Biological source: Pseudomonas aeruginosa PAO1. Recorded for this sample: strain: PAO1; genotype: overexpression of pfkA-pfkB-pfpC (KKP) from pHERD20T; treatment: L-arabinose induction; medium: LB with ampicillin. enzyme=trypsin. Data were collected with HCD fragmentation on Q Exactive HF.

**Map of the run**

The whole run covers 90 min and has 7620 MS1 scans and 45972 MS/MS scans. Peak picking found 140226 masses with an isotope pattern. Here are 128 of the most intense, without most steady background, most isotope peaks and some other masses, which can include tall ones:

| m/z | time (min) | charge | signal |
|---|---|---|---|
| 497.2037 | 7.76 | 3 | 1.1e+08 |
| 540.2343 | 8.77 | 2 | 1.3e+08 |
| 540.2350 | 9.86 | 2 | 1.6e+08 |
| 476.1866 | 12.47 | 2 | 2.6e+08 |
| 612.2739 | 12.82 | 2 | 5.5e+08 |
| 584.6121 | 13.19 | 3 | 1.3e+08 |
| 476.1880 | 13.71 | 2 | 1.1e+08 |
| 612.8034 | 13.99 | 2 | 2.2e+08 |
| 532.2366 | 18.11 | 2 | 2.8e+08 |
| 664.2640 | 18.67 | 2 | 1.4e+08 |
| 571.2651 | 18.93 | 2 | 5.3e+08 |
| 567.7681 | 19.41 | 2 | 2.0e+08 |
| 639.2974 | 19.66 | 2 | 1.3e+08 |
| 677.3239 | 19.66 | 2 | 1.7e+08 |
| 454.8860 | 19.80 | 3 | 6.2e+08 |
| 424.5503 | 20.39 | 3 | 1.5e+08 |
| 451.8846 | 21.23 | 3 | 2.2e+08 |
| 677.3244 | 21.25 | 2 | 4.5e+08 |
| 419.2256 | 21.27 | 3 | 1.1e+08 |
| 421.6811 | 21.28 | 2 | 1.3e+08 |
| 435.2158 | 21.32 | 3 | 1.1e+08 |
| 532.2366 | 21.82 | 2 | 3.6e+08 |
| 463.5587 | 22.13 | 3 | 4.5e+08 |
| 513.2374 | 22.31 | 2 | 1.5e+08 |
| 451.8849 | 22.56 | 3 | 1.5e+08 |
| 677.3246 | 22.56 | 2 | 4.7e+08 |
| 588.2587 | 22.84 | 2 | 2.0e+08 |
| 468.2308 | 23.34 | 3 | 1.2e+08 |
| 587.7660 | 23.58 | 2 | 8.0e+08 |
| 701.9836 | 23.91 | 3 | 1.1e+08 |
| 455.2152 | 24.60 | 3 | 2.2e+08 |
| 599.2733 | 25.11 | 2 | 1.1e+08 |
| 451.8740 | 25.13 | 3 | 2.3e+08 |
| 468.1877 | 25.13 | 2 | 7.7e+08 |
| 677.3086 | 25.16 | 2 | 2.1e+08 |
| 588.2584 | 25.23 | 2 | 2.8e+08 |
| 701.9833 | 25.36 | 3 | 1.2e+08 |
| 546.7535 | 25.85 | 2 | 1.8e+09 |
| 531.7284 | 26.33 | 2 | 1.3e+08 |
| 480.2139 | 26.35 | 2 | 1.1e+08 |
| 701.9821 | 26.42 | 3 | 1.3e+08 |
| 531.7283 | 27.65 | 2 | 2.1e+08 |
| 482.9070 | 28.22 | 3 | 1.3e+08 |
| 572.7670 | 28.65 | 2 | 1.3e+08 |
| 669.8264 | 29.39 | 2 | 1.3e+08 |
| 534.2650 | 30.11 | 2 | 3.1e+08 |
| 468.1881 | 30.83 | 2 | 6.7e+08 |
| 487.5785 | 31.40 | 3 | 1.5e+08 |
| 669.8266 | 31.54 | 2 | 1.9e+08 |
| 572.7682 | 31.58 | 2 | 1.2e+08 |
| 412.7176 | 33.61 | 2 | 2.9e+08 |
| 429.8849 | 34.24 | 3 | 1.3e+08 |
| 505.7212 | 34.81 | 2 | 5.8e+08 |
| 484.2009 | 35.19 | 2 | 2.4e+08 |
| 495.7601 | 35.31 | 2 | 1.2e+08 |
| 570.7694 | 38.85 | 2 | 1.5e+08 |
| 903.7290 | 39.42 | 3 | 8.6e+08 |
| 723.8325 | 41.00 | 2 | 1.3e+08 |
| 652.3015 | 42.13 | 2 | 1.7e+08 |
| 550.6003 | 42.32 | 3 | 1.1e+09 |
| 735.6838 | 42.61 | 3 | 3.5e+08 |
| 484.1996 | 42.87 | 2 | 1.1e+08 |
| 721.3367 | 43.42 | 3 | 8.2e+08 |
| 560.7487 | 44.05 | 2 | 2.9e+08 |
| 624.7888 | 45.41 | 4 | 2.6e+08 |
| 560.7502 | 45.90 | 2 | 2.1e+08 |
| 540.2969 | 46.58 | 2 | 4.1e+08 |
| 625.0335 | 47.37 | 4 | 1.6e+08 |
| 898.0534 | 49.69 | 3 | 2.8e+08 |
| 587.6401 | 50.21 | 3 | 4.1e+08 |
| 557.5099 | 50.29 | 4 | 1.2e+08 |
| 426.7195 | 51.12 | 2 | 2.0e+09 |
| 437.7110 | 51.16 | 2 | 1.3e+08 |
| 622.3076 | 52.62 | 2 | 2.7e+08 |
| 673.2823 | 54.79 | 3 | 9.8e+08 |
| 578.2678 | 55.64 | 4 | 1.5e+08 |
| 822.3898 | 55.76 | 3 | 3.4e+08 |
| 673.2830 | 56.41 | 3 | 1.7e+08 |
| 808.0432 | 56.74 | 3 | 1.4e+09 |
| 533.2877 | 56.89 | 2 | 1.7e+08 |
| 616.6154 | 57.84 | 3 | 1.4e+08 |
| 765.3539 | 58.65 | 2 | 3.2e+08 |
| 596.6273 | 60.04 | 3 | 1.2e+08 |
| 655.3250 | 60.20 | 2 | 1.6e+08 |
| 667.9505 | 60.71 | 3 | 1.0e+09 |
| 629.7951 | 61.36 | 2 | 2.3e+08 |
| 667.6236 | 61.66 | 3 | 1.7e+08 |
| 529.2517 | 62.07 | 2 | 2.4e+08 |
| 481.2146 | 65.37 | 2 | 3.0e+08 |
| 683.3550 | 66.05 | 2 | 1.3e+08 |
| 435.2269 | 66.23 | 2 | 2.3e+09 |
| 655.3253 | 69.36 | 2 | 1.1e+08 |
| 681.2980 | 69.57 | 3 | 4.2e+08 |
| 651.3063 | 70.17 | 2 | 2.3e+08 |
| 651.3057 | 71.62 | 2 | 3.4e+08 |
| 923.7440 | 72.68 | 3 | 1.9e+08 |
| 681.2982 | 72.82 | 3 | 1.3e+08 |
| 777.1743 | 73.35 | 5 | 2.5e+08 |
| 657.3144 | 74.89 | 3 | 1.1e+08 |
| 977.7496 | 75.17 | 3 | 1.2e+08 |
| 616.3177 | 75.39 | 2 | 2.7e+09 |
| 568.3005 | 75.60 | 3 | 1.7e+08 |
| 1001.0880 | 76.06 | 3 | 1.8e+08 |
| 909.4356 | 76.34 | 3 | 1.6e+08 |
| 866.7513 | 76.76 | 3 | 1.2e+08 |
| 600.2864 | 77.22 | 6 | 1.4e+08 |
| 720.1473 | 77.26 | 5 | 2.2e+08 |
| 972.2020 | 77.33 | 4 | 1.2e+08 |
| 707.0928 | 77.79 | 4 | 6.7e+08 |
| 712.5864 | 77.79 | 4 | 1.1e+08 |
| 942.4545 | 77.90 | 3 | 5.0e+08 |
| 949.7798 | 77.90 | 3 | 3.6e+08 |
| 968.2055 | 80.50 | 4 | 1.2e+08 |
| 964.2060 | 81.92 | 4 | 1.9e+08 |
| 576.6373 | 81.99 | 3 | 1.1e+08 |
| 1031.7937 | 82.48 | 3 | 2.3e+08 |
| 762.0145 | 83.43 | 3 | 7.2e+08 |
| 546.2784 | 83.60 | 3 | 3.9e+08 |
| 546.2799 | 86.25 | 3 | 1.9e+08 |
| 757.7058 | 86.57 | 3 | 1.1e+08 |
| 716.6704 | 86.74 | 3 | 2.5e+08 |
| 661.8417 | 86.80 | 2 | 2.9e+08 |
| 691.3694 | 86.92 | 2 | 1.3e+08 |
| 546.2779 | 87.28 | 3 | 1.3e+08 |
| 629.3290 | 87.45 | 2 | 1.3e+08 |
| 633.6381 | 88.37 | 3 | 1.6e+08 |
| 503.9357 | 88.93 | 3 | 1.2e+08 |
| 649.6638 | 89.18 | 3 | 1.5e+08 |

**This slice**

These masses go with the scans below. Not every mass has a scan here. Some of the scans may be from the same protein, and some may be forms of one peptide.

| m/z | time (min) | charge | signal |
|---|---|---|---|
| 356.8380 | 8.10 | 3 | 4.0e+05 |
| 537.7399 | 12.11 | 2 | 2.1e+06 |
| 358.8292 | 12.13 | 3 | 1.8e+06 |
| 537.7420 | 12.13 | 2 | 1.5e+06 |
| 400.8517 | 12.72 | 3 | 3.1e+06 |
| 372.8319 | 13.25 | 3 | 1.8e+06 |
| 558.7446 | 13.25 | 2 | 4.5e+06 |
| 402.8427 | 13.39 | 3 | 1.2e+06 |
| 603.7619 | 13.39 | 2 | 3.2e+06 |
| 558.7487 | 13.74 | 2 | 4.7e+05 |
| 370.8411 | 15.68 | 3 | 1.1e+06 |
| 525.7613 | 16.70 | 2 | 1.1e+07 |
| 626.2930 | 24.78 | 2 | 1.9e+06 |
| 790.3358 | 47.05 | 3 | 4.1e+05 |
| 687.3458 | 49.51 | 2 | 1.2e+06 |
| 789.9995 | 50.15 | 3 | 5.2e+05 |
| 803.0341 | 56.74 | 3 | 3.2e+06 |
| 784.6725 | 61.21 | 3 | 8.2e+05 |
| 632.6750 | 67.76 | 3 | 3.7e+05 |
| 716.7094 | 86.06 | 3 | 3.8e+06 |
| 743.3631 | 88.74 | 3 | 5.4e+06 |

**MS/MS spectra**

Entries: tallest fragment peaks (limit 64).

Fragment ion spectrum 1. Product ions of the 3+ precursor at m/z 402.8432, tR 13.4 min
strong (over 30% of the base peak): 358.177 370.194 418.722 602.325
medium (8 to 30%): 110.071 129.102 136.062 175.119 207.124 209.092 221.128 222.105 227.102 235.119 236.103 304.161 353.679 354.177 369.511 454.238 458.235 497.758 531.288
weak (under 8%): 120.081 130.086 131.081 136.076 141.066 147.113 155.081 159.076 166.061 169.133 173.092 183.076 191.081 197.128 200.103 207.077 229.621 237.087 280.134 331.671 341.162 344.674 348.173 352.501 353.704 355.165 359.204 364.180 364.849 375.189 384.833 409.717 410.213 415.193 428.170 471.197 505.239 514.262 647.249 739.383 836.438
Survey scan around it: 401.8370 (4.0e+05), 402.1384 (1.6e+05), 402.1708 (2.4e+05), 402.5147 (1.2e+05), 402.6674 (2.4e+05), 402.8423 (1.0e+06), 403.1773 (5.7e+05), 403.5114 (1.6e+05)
Top candidate: MS[Phospho]APHAQVER with an M+1 precursor (confident, 99%)
Interpreted peaks: immonium H = 110.071, y1+ = 175.119, y2+ = 304.161, y6++ = 370.194, y7-H2O++ = 409.717, y7-NH3++ = 410.213, y7++ = 418.722, y8++ = 454.238, y4-NH3+ = 514.262, y4+ = 531.288, y5+ = 602.325, y6+ = 739.383, y7+ = 836.438

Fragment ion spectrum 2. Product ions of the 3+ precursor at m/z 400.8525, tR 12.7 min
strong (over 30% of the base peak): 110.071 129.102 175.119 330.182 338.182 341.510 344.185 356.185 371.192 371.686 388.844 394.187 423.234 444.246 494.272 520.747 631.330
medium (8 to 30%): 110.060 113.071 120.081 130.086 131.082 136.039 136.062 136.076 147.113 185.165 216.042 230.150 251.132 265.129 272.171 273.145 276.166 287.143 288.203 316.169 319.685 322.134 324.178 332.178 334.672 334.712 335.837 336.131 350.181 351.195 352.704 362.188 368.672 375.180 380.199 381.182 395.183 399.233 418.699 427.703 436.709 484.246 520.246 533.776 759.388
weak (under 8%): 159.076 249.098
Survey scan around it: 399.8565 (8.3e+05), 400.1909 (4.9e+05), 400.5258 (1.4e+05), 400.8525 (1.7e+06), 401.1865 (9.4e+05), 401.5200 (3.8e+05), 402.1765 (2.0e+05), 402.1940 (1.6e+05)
Top candidate: MT[Phospho]KQHAFTR with an M+1 precursor (confident, 99%)
Interpreted peaks: immonium H = 110.071, immonium F = 120.081, y1+ = 175.119, y2+ = 276.166, y5++ = 316.169, y6-H2O++ = 371.192, y6-NH3++ = 371.686, y6++ = 380.199, y3+ = 423.234, y7++ = 444.246, y4+ = 494.272, y5+ = 631.330, y6+ = 759.388

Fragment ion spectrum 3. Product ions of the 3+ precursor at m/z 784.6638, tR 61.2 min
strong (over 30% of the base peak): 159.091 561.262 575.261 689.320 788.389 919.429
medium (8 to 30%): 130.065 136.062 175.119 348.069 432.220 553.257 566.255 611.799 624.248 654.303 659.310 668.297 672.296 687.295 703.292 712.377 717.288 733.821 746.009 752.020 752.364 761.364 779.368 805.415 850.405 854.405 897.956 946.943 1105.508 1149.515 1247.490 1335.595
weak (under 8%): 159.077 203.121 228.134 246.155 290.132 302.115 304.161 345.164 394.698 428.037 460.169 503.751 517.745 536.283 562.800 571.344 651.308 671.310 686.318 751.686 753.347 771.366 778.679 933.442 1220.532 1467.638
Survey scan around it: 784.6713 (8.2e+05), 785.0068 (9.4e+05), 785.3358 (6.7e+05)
Top candidate: LGEVHDGAAT[Phospho]TDWMVQEQER (leaning, 75%); LGEVHDGAATT[Phospho]DWMVQEQER (doubtful, 20%)
The doubt is over which residue is modified.
Interpreted peaks (best match): immonium W = 159.091, y1+ = 175.119, int(VQ) = 228.134, int(DW) = 302.115, y2+ = 304.161, y5++ = 345.164, y6++ = 394.698, y3+ = 432.220, b11-H3PO4++ = 517.745, b5+ = 536.283, y8++ = 553.257, y4+ = 561.262, b12-H3PO4++ = 575.261, b12++ = 624.248, b6+ = 651.308, b13-H3PO4++ = 668.297, y5-H2O+ = 671.310, y5-NH3+ = 672.296, y5+ = 689.320, b13++ = 717.288, b14-H3PO4++ = 733.821, b8-H2O+ = 761.364, y6-NH3+ = 771.366, b8+ = 779.368, y6+ = 788.389, b9+ = 850.405, y7+ = 919.429, b10-H3PO4+ = 933.442, y8+ = 1105.508, b12-H3PO4+ = 1149.515, y9+ = 1220.532, b12+ = 1247.490, b13-H3PO4+ = 1335.595

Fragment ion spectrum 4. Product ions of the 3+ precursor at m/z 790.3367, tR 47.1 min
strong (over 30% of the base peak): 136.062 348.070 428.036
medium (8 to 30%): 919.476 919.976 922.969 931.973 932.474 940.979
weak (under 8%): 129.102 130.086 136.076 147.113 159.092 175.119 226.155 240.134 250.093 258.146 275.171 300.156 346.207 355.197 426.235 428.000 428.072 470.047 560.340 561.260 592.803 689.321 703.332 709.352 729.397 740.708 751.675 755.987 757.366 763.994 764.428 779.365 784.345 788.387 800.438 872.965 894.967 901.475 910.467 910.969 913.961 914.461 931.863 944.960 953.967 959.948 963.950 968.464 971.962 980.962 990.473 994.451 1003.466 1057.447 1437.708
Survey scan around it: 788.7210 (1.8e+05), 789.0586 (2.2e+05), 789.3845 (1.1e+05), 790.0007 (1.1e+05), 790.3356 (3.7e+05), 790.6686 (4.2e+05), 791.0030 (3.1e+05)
Top candidate: LGEVHDGAATT[Phospho]DWM[Oxidation]VQEQER with an M+1 precursor (tentative, 45%); LGEVHDGAAT[Phospho]TDWM[Oxidation]VQEQER with an M+1 precursor (tentative, 40%)
The doubt is over which residue is modified.
Interpreted peaks (best match): immonium W = 159.092, y1+ = 175.119, b3+ = 300.156, y4+ = 561.260, y5+ = 689.321, b8+ = 779.365, y6+ = 788.387

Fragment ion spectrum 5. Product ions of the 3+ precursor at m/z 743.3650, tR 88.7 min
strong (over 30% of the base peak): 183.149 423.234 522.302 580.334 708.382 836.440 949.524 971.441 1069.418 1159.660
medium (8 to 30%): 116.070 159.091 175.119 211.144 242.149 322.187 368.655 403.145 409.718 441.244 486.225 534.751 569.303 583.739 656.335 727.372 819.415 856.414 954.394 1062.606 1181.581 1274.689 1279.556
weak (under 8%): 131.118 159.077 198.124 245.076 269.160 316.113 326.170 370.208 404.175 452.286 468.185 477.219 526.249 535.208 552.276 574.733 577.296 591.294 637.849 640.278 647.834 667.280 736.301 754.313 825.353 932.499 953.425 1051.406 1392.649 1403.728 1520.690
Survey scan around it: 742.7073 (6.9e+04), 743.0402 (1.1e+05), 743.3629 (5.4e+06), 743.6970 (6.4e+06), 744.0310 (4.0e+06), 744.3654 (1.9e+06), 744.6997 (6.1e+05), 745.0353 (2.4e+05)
Top candidate: S[Phospho]KATAQSAEDPILQWVTFR (confident, 98%)
Interpreted peaks: int(SA) = 159.077, immonium W = 159.091, y1+ = 175.119, int(PI-CO) = 183.149, b2-H3PO4+ = 198.124, int(PI) = 211.144, int(LQ) = 242.149, int(ED) = 245.076, b3-H3PO4+ = 269.160, int(AED) = 316.113, y2+ = 322.187, int(DPI) = 326.170, b7-H2O++ = 368.655, b4-H3PO4+ = 370.208, int(SAED) = 403.145, b8-H2O++ = 404.175, y6-H2O++ = 409.718, y3+ = 423.234, b5-H3PO4+ = 441.244, int(PILQ) = 452.286, b4+ = 468.185, b10-H3PO4++ = 486.225, y4+ = 522.302, b11-H3PO4++ = 534.751, b10++ = 535.208, b6-H3PO4+ = 569.303, b11-H2O++ = 574.733, y9++ = 580.334, b11++ = 583.739, b12-H3PO4++ = 591.294, y10++ = 637.849, b12++ = 640.278, b13-H3PO4++ = 647.834, b7-H3PO4+ = 656.335, b6+ = 667.280, y5+ = 708.382, b8-H3PO4+ = 727.372, b7-H2O+ = 736.301, b7+ = 754.313, y6-NH3+ = 819.415, b8+ = 825.353, y6+ = 836.440, b9-H3PO4+ = 856.414, y7-NH3+ = 932.499, y7+ = 949.524, b9+ = 954.394, b10-H3PO4+ = 971.441, b10-H2O+ = 1051.406, y8+ = 1062.606, b10+ = 1069.418, y9+ = 1159.660, b12-H3PO4+ = 1181.581, y10+ = 1274.689, b12+ = 1279.556, b13+ = 1392.649, y11+ = 1403.728, b14+ = 1520.690

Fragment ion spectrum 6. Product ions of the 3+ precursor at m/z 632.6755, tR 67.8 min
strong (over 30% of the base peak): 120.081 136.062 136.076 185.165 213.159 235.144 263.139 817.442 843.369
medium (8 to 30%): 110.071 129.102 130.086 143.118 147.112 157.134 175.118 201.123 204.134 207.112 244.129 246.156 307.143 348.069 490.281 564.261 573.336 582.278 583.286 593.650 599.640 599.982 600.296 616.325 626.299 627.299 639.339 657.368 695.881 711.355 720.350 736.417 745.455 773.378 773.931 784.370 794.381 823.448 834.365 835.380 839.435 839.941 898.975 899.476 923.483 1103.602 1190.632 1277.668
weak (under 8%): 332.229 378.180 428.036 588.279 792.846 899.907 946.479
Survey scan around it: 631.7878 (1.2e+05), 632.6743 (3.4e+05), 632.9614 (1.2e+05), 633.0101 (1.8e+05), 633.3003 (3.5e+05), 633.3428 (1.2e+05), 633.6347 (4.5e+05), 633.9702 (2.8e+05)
Top candidate: VYSGVLSSGDSVLNSVKGK (confident, 99%)
Interpreted peaks: y1-H2O+ = 129.102, y1-NH3+ = 130.086, immonium Y = 136.076, y1+ = 147.112, y2+ = 204.134, a2+ = 235.144, int(SGV) = 244.129, b2+ = 263.139, y3+ = 332.229, y13++ = 639.339, y14++ = 695.881, y7+ = 745.455, y16++ = 773.931, y17++ = 817.442, y18++ = 898.975, y18++ isotope = 899.476, y11+ = 1103.602, y12+ = 1190.632, y13+ = 1277.668

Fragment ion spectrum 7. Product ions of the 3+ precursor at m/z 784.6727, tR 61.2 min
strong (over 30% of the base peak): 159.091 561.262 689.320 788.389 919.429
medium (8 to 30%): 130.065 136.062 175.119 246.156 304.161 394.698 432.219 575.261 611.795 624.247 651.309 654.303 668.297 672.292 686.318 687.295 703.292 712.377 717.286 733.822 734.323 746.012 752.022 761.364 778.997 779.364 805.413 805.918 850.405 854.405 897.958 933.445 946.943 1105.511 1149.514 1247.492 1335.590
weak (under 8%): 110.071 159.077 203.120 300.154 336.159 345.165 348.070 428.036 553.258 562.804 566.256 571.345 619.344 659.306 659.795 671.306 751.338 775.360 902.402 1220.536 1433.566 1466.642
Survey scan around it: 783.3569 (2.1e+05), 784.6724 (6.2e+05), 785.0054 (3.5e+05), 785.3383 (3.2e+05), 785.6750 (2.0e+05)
Top candidate: LGEVHDGAAT[Phospho]TDWMVQEQER (leaning, 70%); LGEVHDGAATT[Phospho]DWMVQEQER (doubtful, 25%)
The doubt is over which residue is modified.
Interpreted peaks (best match): immonium H = 110.071, immonium W = 159.091, y1+ = 175.119, b3+ = 300.154, y2+ = 304.161, y5-H2O++ = 336.159, y5++ = 345.165, y6++ = 394.698, y3+ = 432.219, y8++ = 553.258, y4+ = 561.262, b12-H3PO4++ = 575.261, b12++ = 624.247, b6+ = 651.309, b13-H3PO4++ = 668.297, y5-H2O+ = 671.306, y5-NH3+ = 672.292, y5+ = 689.320, b13++ = 717.286, b14-H3PO4++ = 733.822, b14-H3PO4++ isotope = 734.323, b8-H2O+ = 761.364, precursor-NH3+++ = 778.997, b8+ = 779.364, y6+ = 788.389, b9+ = 850.405, y7-NH3+ = 902.402, y7+ = 919.429, b10-H3PO4+ = 933.445, y8+ = 1105.511, b12-H3PO4+ = 1149.514, y9+ = 1220.536, b12+ = 1247.492, b13-H3PO4+ = 1335.590, b13+ = 1433.566, b14-H3PO4+ = 1466.642

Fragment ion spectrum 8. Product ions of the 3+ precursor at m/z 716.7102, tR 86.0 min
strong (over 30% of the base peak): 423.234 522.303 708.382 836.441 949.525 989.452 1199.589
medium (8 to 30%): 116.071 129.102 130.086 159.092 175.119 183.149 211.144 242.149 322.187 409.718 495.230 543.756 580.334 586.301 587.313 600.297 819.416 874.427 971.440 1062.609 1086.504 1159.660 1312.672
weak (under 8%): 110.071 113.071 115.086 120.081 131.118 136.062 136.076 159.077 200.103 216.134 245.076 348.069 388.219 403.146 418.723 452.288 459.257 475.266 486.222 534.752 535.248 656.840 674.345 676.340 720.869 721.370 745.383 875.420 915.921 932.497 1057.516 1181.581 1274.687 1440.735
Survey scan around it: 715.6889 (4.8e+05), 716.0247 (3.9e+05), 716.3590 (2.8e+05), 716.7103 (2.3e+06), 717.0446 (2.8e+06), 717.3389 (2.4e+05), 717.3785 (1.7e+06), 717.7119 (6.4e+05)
Relative to scan 5, this peptide measures about 79.96 Da lighter. Shared peaks include scan 5's y4+, y5+, y6+, y7+, y8+, y9+, y9++ and y10+. Shifted by that mass: that scan's b4+ to 388.219, b6+ to 587.313, b7+ to 674.345, b8+ to 745.383, b9+ to 874.427.
Top candidate: SKATAQSAEDPILQWVTFR (confident, 99%)
Interpreted peaks: immonium F = 120.081, int(SA) = 159.077, immonium W = 159.092, y1+ = 175.119, int(PI-CO) = 183.149, int(AQ) = 200.103, int(PI) = 211.144, b2+ = 216.134, int(LQ) = 242.149, int(ED) = 245.076, y2+ = 322.187, b4+ = 388.219, int(SAED) = 403.146, y6-H2O++ = 409.718, y6++ = 418.723, y3+ = 423.234, int(PILQ) = 452.288, b5+ = 459.257, y7++ = 475.266, b10-H2O++ = 486.222, b10++ = 495.230, y4+ = 522.303, b11-H2O++ = 534.752, b11-NH3++ = 535.248, b11++ = 543.756, y9++ = 580.334, b6+ = 587.313, b12++ = 600.297, b13++ = 656.840, b7+ = 674.345, y5+ = 708.382, b14++ = 720.869, b14++ isotope = 721.370, b8+ = 745.383, y6-NH3+ = 819.416, y6+ = 836.441, b9+ = 874.427, y7-NH3+ = 932.497, y7+ = 949.525, b10-H2O+ = 971.440, b10+ = 989.452, y8+ = 1062.609, b11+ = 1086.504, y9+ = 1159.660, b12-H2O+ = 1181.581, b12+ = 1199.589, y10+ = 1274.687, b13+ = 1312.672, b14+ = 1440.735

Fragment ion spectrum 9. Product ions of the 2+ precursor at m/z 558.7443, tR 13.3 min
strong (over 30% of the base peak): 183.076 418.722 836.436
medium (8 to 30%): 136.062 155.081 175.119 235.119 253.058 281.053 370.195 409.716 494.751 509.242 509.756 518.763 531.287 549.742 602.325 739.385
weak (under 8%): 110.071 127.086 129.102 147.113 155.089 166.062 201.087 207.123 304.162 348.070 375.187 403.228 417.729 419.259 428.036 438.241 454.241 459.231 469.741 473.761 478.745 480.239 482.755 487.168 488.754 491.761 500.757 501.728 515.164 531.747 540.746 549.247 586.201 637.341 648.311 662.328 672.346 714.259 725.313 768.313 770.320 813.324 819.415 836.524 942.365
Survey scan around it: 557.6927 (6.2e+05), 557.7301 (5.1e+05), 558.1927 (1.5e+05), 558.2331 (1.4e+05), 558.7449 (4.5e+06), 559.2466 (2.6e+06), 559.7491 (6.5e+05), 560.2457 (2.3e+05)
Top candidate: [Acetyl]-S[Phospho]APHAQVER (confident, 99%)
Interpreted peaks: immonium H = 110.071, y1+ = 175.119, b2-H3PO4+ = 183.076, int(PH-CO) = 207.123, int(PH) = 235.119, a2+ = 253.058, b2+ = 281.053, y2+ = 304.162, y6++ = 370.195, y3+ = 403.228, y7-H2O++ = 409.716, y7++ = 418.722, y8++ = 454.241, a4+ = 487.168, precursor-H3PO4++ = 509.756, b4+ = 515.164, y4+ = 531.287, precursor-H2O++ = 549.742, b5+ = 586.201, y5+ = 602.325, int(PHAQVE) = 662.328, b6+ = 714.259, y6+ = 739.385, b7+ = 813.324, y7-NH3+ = 819.415, y7+ = 836.436, b8+ = 942.365

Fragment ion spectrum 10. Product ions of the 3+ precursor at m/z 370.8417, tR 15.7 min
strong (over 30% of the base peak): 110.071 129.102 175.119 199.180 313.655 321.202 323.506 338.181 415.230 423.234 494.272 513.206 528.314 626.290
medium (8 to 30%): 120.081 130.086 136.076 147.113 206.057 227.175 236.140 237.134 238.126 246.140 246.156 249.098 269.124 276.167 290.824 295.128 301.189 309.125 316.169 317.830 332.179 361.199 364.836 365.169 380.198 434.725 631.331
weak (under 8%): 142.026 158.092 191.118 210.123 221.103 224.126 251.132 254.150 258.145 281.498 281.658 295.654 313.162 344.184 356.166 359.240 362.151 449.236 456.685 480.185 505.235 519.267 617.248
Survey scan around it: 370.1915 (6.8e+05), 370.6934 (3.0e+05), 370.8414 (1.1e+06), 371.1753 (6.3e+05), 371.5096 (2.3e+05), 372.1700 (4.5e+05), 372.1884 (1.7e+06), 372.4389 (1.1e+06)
Top candidate: [Acetyl]-T[Phospho]KQHAFTR (confident, 98%)
Interpreted peaks: immonium H = 110.071, immonium F = 120.081, y1-NH3+ = 158.092, y1+ = 175.119, b2-H3PO4+ = 254.150, y2+ = 276.167, b5-H3PO4++ = 295.654, b4++ = 309.125, y5++ = 316.169, precursor-H3PO4+++ = 338.181, precursor-H2O+++ = 364.836, precursor-NH3+++ = 365.169, y6++ = 380.198, y3+ = 423.234, b3+ = 480.185, y4+ = 494.272, b4-H3PO4+ = 519.267, b4+ = 617.248, y5+ = 631.331

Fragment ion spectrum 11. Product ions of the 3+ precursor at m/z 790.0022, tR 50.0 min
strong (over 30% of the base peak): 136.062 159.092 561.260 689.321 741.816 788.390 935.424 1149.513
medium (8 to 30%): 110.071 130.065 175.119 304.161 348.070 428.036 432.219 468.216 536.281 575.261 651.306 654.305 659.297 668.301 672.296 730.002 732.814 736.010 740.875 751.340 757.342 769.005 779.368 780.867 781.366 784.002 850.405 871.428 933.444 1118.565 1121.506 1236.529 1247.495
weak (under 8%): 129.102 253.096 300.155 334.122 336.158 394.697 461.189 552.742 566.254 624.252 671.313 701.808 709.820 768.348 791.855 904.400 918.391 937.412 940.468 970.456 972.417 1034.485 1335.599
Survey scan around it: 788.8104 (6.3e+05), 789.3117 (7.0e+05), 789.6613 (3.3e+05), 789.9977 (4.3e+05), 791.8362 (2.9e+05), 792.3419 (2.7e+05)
Top candidate: LGEVHDGAAT[Phospho]TDWM[Oxidation]VQEQER (leaning, 75%); LGEVHDGAATT[Phospho]DWM[Oxidation]VQEQER (doubtful, 25%)
The doubt is over which residue is modified.
Interpreted peaks (best match): immonium H = 110.071, immonium W = 159.092, y1+ = 175.119, b3+ = 300.155, y2+ = 304.161, int(WM[Oxidation]) = 334.122, y5-H2O++ = 336.158, y6++ = 394.697, y3+ = 432.219, y7++ = 468.216, b5+ = 536.281, y8-NH3++ = 552.742, y4+ = 561.260, b12-H3PO4++ = 575.261, b12++ = 624.252, b6+ = 651.306, b13-H3PO4++ = 668.301, y5-H2O+ = 671.313, y5-NH3+ = 672.296, y5+ = 689.321, b14-H3PO4++ = 741.816, precursor-H3PO4+++ = 757.342, b8+ = 779.368, precursor-H2O+++ = 784.002, y6+ = 788.390, b9+ = 850.405, y7-CH4SO+ = 871.428, y7-NH3+ = 918.391, b10-H3PO4+ = 933.444, y7+ = 935.424, b11-H3PO4+ = 1034.485, y8+ = 1121.506, b12-H3PO4+ = 1149.513, y9+ = 1236.529, b12+ = 1247.495, b13-H3PO4+ = 1335.599

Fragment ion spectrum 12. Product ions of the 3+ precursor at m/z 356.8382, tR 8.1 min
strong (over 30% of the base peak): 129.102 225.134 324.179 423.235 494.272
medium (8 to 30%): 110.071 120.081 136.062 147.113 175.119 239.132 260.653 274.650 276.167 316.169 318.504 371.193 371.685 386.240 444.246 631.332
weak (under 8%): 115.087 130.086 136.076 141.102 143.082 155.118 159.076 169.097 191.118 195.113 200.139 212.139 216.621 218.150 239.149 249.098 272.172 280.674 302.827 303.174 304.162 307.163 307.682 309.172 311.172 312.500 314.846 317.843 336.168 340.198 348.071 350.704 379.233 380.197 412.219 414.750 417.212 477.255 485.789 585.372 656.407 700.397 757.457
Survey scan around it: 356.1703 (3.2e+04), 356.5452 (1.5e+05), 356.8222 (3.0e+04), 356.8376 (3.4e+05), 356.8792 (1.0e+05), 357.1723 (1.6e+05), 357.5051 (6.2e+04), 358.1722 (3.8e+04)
Compared with scan 10, the neutral mass is about 42.01 Da lighter. The peaks in common include that scan's y1+, y2+, y3+, y4+, y5+, y5++ and y6++.
Top candidate: T[Phospho]KQHAFTR (confident, 99%)
Interpreted peaks: immonium H = 110.071, immonium F = 120.081, y1+ = 175.119, b2-H3PO4+ = 212.139, b4-H3PO4++ = 239.132, b5-H3PO4++ = 274.650, y2+ = 276.167, y5-H2O++ = 307.163, y5++ = 316.169, precursor-H3PO4+++ = 324.179, b3-H3PO4+ = 340.198, y6-H2O++ = 371.193, y6-NH3++ = 371.685, y6++ = 380.197, y3+ = 423.235, y7++ = 444.246, b4-H3PO4+ = 477.255, y4+ = 494.272, y5+ = 631.332

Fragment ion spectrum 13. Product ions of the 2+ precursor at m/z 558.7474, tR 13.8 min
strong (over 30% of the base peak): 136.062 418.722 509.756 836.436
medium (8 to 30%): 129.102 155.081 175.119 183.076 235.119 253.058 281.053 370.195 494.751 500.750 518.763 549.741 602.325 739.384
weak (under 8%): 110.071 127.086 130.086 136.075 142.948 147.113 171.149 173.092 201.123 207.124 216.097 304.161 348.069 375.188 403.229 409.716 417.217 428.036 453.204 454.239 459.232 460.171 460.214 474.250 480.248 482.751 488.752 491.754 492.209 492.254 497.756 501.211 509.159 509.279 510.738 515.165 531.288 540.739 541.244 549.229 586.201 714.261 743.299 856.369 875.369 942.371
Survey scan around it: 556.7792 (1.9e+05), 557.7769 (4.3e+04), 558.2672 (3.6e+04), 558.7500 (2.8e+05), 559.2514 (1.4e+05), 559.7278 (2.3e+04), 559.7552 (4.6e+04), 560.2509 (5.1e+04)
Same precursor as scan 9. Recurring here: that scan's y3+, y4+, y5+, y6+, y6++, y7+, y7++ and y8++.
Top candidate: [Acetyl]-S[Phospho]APHAQVER (confident, 99%)
Interpreted peaks: immonium H = 110.071, y1+ = 175.119, b2-H3PO4+ = 183.076, int(PH-CO) = 207.124, int(PH) = 235.119, a2+ = 253.058, b2+ = 281.053, y2+ = 304.161, y6++ = 370.195, y3+ = 403.229, y7-H2O++ = 409.716, y7++ = 418.722, y8++ = 454.239, precursor-H3PO4++ = 509.756, b4+ = 515.165, y4+ = 531.288, precursor-H2O++ = 549.741, b5+ = 586.201, y5+ = 602.325, b6+ = 714.261, y6+ = 739.384, y7+ = 836.436, b8+ = 942.371

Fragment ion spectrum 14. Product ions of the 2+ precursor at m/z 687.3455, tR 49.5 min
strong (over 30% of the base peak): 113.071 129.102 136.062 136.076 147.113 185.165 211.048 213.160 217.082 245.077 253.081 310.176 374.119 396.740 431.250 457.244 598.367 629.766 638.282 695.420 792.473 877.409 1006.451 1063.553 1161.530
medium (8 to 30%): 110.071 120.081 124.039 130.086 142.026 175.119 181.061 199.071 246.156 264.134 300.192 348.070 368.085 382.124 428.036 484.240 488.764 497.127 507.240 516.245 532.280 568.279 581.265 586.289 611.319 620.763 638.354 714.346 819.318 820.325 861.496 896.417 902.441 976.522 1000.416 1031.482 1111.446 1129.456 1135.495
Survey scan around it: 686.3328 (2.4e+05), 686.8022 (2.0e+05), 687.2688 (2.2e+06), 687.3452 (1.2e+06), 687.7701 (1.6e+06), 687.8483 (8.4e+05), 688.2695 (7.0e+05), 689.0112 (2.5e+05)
Top candidate: VISDS[Phospho]PPPAAIAR (confident, 99%)
Interpreted peaks: y1+ = 175.119, a2+ = 185.165, b2+ = 213.160, y2+ = 246.156, b3+ = 300.192, y8++ = 396.740, y9-H3PO4++ = 431.250, b5-H3PO4+ = 484.240, y10-H3PO4++ = 488.764, y11-H3PO4++ = 532.280, y11++ = 581.265, y6+ = 598.367, precursor-H3PO4++ = 638.354, y7+ = 695.420, y8+ = 792.473, y9-H3PO4+ = 861.496, y10-H3PO4+ = 976.522, y11-H3PO4+ = 1063.553, y11+ = 1161.530

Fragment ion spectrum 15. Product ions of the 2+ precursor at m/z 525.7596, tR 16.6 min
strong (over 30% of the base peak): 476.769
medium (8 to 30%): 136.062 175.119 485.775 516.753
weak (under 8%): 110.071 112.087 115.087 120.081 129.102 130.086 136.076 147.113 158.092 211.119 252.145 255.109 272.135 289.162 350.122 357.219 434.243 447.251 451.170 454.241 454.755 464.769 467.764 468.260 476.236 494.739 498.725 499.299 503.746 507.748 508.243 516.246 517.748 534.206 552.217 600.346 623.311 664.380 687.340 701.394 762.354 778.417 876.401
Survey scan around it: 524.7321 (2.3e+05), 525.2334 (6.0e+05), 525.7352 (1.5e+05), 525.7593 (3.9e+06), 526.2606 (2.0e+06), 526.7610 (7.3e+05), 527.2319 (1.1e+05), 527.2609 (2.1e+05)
Top candidate: [Acetyl]-ART[Phospho]TPINR (tentative, 50%)
Interpreted peaks: immonium R-NH3 = 112.087, y1-NH3+ = 158.092, y1+ = 175.119, b2-H2O+ = 252.145, y2-NH3+ = 272.135, y2+ = 289.162, b3+ = 451.170, b4-H3PO4+ = 454.241, precursor-H3PO4++ = 476.769, y4+ = 499.299, precursor-H2O++ = 516.753, b4-H2O+ = 534.206, b4+ = 552.217, y5+ = 600.346, b6-H3PO4+ = 664.380, b6+ = 762.354, b7-H3PO4+ = 778.417, b7+ = 876.401

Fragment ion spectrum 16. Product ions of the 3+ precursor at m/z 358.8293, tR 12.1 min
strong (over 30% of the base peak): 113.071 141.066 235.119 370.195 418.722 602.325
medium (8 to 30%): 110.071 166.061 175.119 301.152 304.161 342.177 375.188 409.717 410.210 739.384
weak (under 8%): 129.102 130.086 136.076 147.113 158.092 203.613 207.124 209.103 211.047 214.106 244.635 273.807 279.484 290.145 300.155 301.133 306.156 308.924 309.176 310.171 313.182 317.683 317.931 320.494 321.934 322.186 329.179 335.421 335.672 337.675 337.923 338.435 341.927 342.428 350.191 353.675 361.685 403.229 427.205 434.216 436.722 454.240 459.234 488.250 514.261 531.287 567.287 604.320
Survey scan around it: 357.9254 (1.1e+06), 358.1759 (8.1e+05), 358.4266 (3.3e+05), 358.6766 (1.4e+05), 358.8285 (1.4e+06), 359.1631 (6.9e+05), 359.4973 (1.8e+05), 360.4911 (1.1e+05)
Against scan 9, the neutral mass is about 42.01 Da lighter. The peaks in common include that scan's y2+, y3+, y4+, y5+, y6+, y6++, y7++ and y8++.
Top candidate: S[Phospho]APHAQVER (confident, 99%)
Interpreted peaks: immonium H = 110.071, b2-H3PO4+ = 141.066, y1-NH3+ = 158.092, y1+ = 175.119, int(PH-CO) = 207.124, int(HA) = 209.103, a2+ = 211.047, int(PH) = 235.119, y7+++ = 279.484, y2+ = 304.161, int(APH) = 306.156, y6-NH3++ = 361.685, y6++ = 370.195, y3+ = 403.229, y7-H2O++ = 409.717, y7-NH3++ = 410.210, y7++ = 418.722, int(PHAQ) = 434.216, y8++ = 454.240, y4-NH3+ = 514.261, y4+ = 531.287, y5+ = 602.325, y6+ = 739.384

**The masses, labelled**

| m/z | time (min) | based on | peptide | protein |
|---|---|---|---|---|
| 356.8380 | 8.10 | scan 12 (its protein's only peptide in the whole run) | T[Phospho]KQHAFTR | fabA (rests on one peptide) |
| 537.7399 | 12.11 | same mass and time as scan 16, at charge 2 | S[Phospho]APHAQVER | aruC |
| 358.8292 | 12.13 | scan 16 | S[Phospho]APHAQVER | aruC |
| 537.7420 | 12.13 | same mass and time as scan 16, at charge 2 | S[Phospho]APHAQVER | aruC |
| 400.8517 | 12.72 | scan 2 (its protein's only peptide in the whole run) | MT[Phospho]KQHAFTR with an M+1 precursor | fabA (rests on one peptide) |
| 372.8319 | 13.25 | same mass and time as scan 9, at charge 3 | [Acetyl]-S[Phospho]APHAQVER | aruC |
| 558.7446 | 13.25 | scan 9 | [Acetyl]-S[Phospho]APHAQVER | aruC |
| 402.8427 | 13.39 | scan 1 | MS[Phospho]APHAQVER with an M+1 precursor | aruC |
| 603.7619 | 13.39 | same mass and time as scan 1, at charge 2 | MS[Phospho]APHAQVER with an M+1 precursor | aruC |
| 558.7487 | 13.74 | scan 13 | [Acetyl]-S[Phospho]APHAQVER | aruC |
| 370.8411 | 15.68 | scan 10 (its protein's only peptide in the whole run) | [Acetyl]-T[Phospho]KQHAFTR | fabA (rests on one peptide) |
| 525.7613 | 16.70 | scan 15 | [Acetyl]-ART[Phospho]TPINR (only a guess) | fusA, if the peptide is right |
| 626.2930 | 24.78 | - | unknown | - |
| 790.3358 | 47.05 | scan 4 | LGEVHDGAATT[Phospho]DWM[Oxidation]VQEQER with an M+1 precursor (site uncertain) | fusA |
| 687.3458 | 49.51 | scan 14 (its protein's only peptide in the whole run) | VISDS[Phospho]PPPAAIAR | glpR (rests on one peptide) |
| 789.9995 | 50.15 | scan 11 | LGEVHDGAAT[Phospho]TDWM[Oxidation]VQEQER (site uncertain) | fusA |
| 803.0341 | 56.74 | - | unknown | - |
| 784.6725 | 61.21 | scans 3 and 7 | LGEVHDGAAT[Phospho]TDWMVQEQER (site uncertain) | fusA |
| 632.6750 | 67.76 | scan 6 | VYSGVLSSGDSVLNSVKGK | fusA |
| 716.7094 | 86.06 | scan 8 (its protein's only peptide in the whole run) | SKATAQSAEDPILQWVTFR | Probable purine-binding chemotaxis protein (G3XD72) (rests on one peptide) |
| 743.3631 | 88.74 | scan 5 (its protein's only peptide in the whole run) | S[Phospho]KATAQSAEDPILQWVTFR | Probable purine-binding chemotaxis protein (G3XD72) (rests on one peptide) |

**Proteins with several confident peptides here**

- Scans 1, 9, 13 and 16: 2 peptides of Succinylornithine transaminase/acetylornithine aminotransferase (aruC, O30508). These scans cover residues 1-10 of its 406 residues.
- Scans 2, 10 and 12: 2 peptides of 3-hydroxydecanoyl-[acyl-carrier-protein] dehydratase (fabA, O33877). These scans cover residues 1-9 of its 171 residues.
- Scans 3, 4, 6, 7 and 11: 2 peptides of Elongation factor G 1 (fusA, Q9HWD2). These scans cover residues 40-59 and 338-356 of its 706 residues. Scan 15 may belong here too.